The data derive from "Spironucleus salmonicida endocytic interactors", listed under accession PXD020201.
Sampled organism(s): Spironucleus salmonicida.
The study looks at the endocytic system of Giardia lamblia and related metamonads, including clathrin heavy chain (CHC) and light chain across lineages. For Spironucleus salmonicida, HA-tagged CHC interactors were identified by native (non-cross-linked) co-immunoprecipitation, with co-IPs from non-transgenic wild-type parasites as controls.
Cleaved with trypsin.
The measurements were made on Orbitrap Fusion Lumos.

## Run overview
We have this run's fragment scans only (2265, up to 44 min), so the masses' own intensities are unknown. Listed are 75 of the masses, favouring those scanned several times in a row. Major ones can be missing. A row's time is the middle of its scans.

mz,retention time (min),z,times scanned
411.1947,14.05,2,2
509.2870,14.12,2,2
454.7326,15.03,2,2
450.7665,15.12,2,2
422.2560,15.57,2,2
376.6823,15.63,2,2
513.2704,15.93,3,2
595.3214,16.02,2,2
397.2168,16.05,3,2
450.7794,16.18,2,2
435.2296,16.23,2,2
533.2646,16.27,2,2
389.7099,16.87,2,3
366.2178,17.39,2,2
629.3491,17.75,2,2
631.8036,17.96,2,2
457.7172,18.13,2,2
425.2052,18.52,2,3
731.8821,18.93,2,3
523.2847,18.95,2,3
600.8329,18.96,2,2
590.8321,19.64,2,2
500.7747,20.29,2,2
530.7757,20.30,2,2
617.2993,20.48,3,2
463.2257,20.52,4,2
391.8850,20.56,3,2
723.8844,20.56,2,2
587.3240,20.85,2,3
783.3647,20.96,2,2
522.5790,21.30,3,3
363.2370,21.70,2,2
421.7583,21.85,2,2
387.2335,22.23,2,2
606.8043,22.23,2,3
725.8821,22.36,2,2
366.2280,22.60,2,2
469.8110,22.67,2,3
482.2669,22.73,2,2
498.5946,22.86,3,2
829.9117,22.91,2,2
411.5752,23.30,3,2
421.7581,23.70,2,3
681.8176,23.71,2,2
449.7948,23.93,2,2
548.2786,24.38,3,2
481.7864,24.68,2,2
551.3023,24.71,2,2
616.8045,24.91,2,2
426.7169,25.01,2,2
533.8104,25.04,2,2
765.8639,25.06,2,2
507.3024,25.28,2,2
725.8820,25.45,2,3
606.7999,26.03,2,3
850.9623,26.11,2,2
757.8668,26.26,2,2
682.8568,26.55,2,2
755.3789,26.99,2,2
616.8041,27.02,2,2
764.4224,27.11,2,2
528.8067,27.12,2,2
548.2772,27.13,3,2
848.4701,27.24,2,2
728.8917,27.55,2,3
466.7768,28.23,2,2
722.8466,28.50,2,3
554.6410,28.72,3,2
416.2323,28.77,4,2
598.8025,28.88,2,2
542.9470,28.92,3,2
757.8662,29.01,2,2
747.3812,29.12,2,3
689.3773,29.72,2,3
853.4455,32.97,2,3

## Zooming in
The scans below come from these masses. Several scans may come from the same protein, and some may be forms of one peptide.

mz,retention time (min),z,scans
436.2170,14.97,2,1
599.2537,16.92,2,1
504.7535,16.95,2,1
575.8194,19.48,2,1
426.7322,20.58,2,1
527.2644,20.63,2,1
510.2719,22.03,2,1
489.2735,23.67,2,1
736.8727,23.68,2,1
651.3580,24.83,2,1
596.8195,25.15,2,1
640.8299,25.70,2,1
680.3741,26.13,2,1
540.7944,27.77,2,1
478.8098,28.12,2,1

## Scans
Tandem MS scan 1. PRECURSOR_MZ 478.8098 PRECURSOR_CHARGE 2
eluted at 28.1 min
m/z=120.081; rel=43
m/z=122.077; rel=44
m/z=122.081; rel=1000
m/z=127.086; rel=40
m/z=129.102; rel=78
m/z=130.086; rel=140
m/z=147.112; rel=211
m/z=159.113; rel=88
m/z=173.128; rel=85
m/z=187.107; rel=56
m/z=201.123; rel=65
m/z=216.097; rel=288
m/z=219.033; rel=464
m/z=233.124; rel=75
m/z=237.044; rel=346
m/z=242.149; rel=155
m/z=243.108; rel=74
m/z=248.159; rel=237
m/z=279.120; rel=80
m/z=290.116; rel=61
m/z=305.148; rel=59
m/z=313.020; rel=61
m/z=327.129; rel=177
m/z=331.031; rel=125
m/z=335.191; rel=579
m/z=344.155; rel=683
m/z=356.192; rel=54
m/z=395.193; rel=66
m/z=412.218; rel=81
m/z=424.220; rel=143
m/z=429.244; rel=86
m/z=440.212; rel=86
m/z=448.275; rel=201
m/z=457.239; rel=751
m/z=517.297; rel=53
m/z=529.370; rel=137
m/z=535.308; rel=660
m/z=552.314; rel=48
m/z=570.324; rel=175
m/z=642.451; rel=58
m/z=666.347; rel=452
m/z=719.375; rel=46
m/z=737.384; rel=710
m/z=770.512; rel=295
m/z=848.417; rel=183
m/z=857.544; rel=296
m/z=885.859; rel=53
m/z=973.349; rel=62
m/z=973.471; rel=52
Peak assignments: 147.112 is y1 +K, 529.370 is y5, 642.451 is y6 +L, 770.512 is y8 +GA, 857.544 is y9 +S, 187.107 is b2 +VS, 129.102 is y1-H2O, 130.086 is y1-NH3, 159.113 is a2
Likeliest peptide: VSGALIGVLK
Conf.: good
Probable second peptide in the scan: TNQLIQAMSLSTK, 3+, precursor 478.93. Ions: 216.097 is b2, 248.159 is y2, 335.191 is y3, 344.155 is b3, 448.275 is y4, 457.239 is b4, 535.308 is y5, 570.324 is b5, 666.347 is y6, 737.384 is y7

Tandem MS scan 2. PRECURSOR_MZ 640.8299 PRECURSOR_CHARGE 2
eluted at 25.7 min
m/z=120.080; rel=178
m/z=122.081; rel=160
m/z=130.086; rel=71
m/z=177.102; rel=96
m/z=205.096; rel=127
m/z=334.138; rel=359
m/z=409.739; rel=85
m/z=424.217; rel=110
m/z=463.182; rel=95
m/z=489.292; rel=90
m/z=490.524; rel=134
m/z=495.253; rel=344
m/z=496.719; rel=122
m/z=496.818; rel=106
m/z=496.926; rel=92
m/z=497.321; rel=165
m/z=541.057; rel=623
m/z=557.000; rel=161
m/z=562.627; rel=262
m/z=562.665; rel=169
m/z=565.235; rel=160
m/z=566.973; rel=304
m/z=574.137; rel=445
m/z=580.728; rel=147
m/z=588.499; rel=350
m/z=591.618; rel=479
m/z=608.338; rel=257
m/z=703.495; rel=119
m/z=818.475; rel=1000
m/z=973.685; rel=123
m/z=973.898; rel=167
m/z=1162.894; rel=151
Peak assignments: 424.217 is y3 +NYK, 495.253 is y4 +A, 608.338 is y5 +I, 818.475 is y7 +PI, 409.739 is y7 2+, 205.096 is b2 +FG, 334.138 is b3 +E, 463.182 is b4 +E, 130.086 is y1-NH3, 177.102 is a2, 120.080 is immonium F
Likeliest peptide: FGEEPIIANYK
Conf.: firm

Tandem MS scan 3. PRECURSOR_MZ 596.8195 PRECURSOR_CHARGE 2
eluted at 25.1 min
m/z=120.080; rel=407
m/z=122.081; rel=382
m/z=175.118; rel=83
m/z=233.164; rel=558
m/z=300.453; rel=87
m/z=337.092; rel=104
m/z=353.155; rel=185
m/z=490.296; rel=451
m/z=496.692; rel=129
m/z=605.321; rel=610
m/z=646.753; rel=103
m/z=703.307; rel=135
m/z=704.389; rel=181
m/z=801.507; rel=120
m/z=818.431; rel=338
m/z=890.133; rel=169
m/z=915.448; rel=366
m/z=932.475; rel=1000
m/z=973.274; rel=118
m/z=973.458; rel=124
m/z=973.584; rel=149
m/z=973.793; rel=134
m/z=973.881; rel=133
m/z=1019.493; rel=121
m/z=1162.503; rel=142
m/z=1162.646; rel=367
Peak assignments: 175.118 is y1 +R, 490.296 is y4 +LTT, 605.321 is y5 +D, 704.389 is y6 +V, 818.431 is y7 +N, 932.475 is y8 +N, 915.448 is y8-NH3, 233.164 is a2, 120.080 is immonium F
Likeliest peptide: FLNNVDLTTR
Conf.: firm

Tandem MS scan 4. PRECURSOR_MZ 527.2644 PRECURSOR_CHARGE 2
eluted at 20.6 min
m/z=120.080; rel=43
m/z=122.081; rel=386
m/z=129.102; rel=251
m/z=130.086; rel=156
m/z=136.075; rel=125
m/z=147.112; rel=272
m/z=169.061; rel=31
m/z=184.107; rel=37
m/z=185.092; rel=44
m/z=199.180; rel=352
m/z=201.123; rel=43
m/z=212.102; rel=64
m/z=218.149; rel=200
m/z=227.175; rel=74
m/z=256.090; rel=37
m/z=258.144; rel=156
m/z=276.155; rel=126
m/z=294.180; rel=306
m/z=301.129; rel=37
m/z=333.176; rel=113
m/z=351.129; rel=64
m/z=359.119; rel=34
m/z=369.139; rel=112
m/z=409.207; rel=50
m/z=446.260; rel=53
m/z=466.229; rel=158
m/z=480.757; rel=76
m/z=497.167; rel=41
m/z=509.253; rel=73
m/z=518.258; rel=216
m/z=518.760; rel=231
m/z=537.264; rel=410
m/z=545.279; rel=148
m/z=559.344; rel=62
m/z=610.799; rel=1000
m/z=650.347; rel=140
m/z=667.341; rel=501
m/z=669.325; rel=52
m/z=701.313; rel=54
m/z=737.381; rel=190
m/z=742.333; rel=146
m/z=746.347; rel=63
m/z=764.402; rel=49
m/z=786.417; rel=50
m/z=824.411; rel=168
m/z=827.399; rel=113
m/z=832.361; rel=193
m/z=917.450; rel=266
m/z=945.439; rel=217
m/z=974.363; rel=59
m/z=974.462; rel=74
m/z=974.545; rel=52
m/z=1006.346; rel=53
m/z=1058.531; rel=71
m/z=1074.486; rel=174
Peak assignments: 147.112 is y1 +K, 294.180 is y2 +F, 409.207 is y3 +D, 466.229 is y4 +G, 537.264 is y5 +A, 650.347 is y6 +L, 737.381 is y7 +S, 824.411 is y8 +S, 129.102 is y1-H2O, 130.086 is y1-NH3, 212.102 is b2-H2O, 742.333 is b8-H2O, 518.258 is precursor-H2O 2+, 120.080 is immonium F, 518.760 is precursor-H2O 2+ isotope
Likeliest peptide: QTSSLAGDFK
Conf.: firm

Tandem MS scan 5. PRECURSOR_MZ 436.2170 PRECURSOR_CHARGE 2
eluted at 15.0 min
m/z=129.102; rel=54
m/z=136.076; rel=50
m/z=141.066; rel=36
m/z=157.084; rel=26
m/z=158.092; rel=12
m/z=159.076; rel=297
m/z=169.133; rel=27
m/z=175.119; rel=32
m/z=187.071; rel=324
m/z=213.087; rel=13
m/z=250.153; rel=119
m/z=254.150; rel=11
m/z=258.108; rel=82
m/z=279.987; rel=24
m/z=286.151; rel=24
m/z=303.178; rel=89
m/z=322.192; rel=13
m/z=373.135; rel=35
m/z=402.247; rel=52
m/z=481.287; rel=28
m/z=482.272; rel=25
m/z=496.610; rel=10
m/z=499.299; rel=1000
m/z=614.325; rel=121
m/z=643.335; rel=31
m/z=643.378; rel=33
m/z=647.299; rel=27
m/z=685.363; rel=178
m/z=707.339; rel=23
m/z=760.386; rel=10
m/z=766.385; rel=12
Peak assignments: 175.119 is y1 +R, 303.178 is y3 +GA, 402.247 is y4 +V, 499.299 is y5 +P, 250.153 is y5 2+, 614.325 is y6 +D, 685.363 is y7 +A, 187.071 is b2 +DA, 258.108 is b3 +A, 373.135 is b4 +D, 158.092 is y1-NH3, 286.151 is y3-NH3, 482.272 is y5-NH3, 159.076 is a2, 213.087 is int DP, 254.150 is int PVG
Likeliest peptide: DAADPVGAR
Conf.: firm

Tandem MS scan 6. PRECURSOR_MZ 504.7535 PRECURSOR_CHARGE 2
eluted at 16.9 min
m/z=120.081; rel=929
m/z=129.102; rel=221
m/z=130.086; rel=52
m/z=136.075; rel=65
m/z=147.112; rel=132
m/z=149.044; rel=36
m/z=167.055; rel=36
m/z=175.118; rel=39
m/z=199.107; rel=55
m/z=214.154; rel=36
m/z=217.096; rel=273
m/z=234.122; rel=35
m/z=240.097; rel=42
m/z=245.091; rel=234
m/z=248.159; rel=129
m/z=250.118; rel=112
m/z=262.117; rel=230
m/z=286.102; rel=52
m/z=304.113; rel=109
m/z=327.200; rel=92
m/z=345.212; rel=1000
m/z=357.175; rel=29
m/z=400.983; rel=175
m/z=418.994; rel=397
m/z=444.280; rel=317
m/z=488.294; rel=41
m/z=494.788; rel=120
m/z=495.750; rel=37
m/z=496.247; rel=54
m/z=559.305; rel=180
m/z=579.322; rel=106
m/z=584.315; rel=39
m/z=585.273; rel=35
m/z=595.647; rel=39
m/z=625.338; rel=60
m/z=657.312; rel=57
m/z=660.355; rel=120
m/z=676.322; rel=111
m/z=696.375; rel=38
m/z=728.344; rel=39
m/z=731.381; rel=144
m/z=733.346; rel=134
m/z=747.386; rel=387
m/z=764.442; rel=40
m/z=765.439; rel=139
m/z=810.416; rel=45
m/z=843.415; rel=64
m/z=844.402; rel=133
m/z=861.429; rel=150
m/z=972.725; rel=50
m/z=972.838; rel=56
Peak assignments: 147.112 is y1 +K, 248.159 is y2 +T, 345.212 is y3 +P, 444.280 is y4 +V, 559.305 is y5 +D, 660.355 is y6 +T, 747.386 is y7 +S, 861.429 is y8 +N, 262.117 is b2 +FN, 129.102 is y1-H2O, 130.086 is y1-NH3, 327.200 is y3-H2O, 843.415 is y8-H2O, 844.402 is y8-NH3, 245.091 is b2-NH3, 234.122 is a2, 495.750 is precursor-H2O 2+, 199.107 is int PT, 286.102 is int STD-H2O, 304.113 is int STD, 120.081 is immonium F
Likeliest peptide: FNSTDVPTK
Conf.: firm

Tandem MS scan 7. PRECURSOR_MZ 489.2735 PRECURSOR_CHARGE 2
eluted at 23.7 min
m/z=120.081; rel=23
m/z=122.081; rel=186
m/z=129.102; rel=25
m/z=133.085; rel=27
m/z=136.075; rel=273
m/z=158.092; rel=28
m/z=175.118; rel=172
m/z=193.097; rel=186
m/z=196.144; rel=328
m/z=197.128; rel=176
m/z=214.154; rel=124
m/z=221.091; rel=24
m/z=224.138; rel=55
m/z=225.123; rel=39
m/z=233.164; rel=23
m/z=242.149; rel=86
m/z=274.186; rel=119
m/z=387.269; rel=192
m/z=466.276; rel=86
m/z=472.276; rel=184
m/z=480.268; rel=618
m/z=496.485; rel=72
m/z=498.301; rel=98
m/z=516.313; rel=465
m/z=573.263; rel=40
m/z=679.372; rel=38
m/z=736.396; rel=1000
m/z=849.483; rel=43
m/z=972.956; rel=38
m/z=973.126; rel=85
Peak assignments: 175.118 is y1 +R, 274.186 is y2 +V, 387.269 is y3 +I, 516.313 is y4 +E, 679.372 is y5 +Y, 736.396 is y6 +G, 849.483 is y7 +L, 242.149 is b2 +QL, 158.092 is y1-NH3, 498.301 is y4-H2O, 224.138 is b2-H2O, 225.123 is b2-NH3, 573.263 is b5-H2O, 214.154 is a2, 480.268 is precursor-H2O 2+, 193.097 is int GY-CO, 221.091 is int GY, 136.075 is immonium Y
Likeliest peptide: QLGYEIVR
Conf.: firm

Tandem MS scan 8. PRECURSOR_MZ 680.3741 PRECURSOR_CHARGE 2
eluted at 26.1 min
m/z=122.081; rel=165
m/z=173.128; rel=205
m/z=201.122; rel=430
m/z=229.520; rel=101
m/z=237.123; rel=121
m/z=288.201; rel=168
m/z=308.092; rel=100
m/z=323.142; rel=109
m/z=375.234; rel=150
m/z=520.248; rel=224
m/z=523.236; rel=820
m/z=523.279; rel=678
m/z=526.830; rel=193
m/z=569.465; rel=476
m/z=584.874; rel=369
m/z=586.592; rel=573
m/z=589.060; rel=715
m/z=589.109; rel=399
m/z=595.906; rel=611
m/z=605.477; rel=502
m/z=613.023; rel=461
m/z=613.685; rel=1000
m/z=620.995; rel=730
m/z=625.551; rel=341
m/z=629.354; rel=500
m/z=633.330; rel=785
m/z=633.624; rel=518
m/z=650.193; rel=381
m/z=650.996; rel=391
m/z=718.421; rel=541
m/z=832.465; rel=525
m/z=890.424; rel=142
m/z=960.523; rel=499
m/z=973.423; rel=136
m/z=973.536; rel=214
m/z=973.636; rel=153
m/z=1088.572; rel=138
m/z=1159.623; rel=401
Peak assignments: 288.201 is y2 +IR, 375.234 is y3 +S, 718.421 is y6 +PVF, 832.465 is y7 +N, 960.523 is y8 +Q, 1088.572 is y9 +Q, 1159.623 is y10 +A, 201.122 is b2 +TV, 173.128 is a2
Likeliest peptide: TVAQQNPVFSIR
Conf.: firm

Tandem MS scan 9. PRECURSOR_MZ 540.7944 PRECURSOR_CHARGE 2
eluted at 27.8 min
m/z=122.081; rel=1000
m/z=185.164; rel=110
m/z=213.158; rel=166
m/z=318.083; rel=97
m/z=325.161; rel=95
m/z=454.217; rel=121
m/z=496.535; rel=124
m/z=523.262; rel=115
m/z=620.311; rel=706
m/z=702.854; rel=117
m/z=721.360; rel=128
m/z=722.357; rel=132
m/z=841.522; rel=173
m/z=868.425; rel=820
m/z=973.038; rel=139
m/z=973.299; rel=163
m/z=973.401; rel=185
Peak assignments: 523.262 is y4, 620.311 is y5 +P, 721.360 is y6 +T, 868.425 is y7 +F, 213.158 is b2 +LV, 185.164 is a2
Likeliest peptide: LVFTPSFNR
Conf.: firm

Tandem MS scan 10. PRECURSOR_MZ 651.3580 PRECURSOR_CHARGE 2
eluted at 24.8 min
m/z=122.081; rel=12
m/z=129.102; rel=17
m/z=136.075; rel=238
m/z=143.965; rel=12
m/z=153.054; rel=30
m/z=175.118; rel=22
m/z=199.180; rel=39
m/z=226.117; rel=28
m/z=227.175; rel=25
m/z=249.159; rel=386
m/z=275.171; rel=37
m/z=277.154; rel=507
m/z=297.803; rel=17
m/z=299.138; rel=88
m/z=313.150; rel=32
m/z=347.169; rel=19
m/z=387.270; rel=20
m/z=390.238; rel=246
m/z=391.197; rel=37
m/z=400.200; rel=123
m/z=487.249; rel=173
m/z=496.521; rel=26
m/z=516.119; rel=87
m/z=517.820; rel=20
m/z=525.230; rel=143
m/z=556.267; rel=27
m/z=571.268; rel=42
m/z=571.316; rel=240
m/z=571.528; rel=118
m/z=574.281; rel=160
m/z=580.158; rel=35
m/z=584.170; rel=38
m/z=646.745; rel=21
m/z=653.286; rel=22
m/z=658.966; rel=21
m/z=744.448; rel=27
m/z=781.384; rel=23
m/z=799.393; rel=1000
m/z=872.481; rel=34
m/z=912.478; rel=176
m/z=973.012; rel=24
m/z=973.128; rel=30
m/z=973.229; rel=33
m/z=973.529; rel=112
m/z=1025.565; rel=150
Peak assignments: 275.171 is y2 +QK, 487.249 is y4 +PD, 574.281 is y5 +S, 799.393 is y7 +PQ, 400.200 is y7 2+, 912.478 is y8 +I, 1025.565 is y9 +I, 277.154 is b2 +YI, 390.238 is b3 +I, 129.102 is y1-H2O, 556.267 is y5-H2O, 781.384 is y7-H2O, 391.197 is y7-H2O 2+, 249.159 is a2, 199.180 is int II-CO, 226.117 is int PQ, 227.175 is int II, 313.150 is int PQS, 525.230 is int PQSPD, 653.286 is int PQSPDQ, 136.075 is immonium Y
Likeliest peptide: YIIIPQSPDQK
Conf.: firm

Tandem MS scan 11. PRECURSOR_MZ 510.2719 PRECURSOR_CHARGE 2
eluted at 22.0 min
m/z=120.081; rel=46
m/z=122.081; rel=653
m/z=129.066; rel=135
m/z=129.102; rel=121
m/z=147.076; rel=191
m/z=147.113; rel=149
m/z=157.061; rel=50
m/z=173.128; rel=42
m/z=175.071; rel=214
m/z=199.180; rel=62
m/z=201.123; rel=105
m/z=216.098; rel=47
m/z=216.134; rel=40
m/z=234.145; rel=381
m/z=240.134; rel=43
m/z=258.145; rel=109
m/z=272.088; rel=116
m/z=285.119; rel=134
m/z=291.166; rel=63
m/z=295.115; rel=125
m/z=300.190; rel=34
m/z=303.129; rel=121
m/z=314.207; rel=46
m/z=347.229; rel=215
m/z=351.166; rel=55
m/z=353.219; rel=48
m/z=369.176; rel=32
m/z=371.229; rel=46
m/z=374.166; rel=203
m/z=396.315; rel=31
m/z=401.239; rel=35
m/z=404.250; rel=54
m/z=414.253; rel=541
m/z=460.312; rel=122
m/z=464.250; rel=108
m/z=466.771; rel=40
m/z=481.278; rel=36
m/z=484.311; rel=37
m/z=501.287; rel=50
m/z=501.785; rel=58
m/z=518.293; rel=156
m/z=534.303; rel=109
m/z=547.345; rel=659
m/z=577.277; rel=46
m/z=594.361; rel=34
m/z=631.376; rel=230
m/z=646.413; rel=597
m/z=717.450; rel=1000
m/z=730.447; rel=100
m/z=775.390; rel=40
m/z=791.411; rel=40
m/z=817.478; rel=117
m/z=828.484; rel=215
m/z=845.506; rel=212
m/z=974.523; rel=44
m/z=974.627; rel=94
Peak assignments: 147.113 is y1 +K, 291.166 is y3 +SG, 404.250 is y4 +L, 518.293 is y5 +N, 631.376 is y6 +I, 730.447 is y7 +V, 817.478 is y8 +S, 129.102 is y1-H2O, 272.088 is b3-H2O, 175.071 is a2
Likeliest peptide: DSSVINLSGK
Conf.: good

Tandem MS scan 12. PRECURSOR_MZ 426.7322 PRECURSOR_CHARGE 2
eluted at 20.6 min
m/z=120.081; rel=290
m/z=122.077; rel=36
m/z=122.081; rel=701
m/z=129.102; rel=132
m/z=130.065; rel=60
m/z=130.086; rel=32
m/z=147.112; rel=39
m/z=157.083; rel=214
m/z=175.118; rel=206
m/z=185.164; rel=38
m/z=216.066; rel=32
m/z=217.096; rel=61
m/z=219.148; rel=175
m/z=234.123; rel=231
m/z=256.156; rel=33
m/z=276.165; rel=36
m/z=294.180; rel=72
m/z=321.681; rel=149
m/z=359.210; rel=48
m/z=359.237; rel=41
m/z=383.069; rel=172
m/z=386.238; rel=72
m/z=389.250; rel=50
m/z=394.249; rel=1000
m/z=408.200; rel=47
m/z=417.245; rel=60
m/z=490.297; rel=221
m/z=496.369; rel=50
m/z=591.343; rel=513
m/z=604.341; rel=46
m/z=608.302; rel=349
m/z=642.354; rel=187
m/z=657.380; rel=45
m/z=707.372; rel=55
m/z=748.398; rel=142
Peak assignments: 175.118 is y1 +R, 276.165 is y2 +T, 389.250 is y3 +L, 490.297 is y4 +T, 591.343 is y5 +T, 234.123 is a2, 120.081 is immonium F
Likeliest peptide: NFTTLTR
Conf.: good

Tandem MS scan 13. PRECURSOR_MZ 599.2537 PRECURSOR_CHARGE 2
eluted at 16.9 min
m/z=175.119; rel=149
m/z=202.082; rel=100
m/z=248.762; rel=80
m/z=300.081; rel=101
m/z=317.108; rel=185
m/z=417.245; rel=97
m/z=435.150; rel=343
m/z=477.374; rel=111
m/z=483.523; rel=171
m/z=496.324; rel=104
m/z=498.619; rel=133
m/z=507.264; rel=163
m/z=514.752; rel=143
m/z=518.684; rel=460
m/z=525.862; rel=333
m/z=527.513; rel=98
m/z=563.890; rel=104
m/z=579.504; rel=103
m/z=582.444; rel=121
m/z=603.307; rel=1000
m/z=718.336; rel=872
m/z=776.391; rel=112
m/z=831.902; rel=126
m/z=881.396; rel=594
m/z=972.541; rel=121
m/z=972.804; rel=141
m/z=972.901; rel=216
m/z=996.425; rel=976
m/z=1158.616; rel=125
Peak assignments: 175.119 is y1 +R, 417.245 is y3 +IE, 603.307 is y5 +GE, 718.336 is y6 +D, 881.396 is y7 +Y, 996.425 is y8 +D, 202.082 is b2 +SN, 317.108 is b3 +D, 300.081 is b3-NH3
Likeliest peptide: SNDYDGEIER
Conf.: firm

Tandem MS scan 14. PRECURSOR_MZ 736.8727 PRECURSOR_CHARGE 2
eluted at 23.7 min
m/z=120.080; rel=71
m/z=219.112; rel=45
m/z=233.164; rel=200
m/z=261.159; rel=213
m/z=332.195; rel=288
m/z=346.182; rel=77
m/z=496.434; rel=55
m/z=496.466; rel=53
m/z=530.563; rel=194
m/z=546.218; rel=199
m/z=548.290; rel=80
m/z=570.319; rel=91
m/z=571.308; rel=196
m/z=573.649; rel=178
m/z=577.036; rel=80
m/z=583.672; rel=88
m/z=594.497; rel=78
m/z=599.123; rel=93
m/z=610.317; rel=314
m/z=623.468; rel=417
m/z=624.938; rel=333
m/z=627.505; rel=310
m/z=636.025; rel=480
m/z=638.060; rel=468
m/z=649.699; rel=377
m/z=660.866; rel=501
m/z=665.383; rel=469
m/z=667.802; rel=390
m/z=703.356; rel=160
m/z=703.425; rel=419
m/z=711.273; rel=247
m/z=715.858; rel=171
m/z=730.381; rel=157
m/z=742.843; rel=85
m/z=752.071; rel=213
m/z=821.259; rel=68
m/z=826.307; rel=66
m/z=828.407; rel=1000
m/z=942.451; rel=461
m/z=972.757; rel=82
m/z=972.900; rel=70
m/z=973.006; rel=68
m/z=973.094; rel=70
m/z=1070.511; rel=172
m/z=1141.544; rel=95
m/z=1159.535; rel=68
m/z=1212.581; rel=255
Peak assignments: 346.182 is y4, 828.407 is y8, 942.451 is y9 +N, 1070.511 is y10 +Q, 1141.544 is y11 +A, 1212.581 is y12 +A, 261.159 is b2 +IF, 332.195 is b3 +A, 233.164 is a2, 120.080 is immonium F
Likeliest peptide: IFAAQNPAWQGGGR
Conf.: good

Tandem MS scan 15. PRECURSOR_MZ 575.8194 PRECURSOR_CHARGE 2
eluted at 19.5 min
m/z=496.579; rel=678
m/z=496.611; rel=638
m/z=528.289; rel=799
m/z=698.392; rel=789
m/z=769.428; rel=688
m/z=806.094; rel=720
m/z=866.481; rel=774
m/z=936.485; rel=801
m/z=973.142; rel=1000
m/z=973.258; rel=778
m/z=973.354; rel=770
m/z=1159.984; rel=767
Peak assignments: 528.289 is y5, 698.392 is y7 +AV, 769.428 is y8 +A, 866.481 is y9 +P
Likeliest peptide: GLNPAAVGQPAR
Conf.: good

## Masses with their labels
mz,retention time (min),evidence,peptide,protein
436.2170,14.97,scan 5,DAADPVGAR,Midasin (V6LRF6)
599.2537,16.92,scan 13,SNDYDGEIER,Midasin (V6LRF6)
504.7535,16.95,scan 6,FNSTDVPTK,Aldehyde-alcohol dehydrogenase (K7R8N2)
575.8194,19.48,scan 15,GLNPAAVGQPAR,Aldehyde-alcohol dehydrogenase (K7R8N2)
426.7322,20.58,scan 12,NFTTLTR,Midasin (V6LRF6)
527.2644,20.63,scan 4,QTSSLAGDFK,Midasin (V6LRF6)
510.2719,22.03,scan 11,DSSVINLSGK,Uncharacterized protein (V6LSJ0)
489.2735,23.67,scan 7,QLGYEIVR,Midasin (V6LRF6)
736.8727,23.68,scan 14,IFAAQNPAWQGGGR,Midasin (V6LRF6)
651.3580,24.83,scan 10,YIIIPQSPDQK,Uncharacterized protein (V6LSJ0)
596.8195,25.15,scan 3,FLNNVDLTTR,Uncharacterized protein (V6LSJ0)
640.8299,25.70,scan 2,FGEEPIIANYK,Midasin (V6LRF6)
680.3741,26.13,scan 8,TVAQQNPVFSIR,Midasin (V6LRF6)
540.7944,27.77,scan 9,LVFTPSFNR,Midasin (V6LRF6)
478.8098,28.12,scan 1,VSGALIGVLK,Uncharacterized protein (V6LSJ0)

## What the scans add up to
- Scans 1, 3, 10 and 11: 4 peptides of Uncharacterized protein (SS50377_12332, V6LSJ0). These scans cover residues 166-175, 1191-1200, 1530-1540 and 1869-1878 of its 1969 residues.
- Scans 2, 4, 5, 7, 8, 9, 12, 13 and 14: 9 peptides of Midasin (SS50377_17049, V6LRF6). These scans cover residues 603-614, 763-770, 1029-1037, 1533-1546, 1980-1988, 2067-2077, 2641-2650, 3008-3014 and 3817-3826 of its 4053 residues.
- Scans 6 and 15: 2 peptides of Aldehyde-alcohol dehydrogenase (SS50377_16326, K7R8N2). These scans cover residues 302-313 and 765-773 of its 882 residues.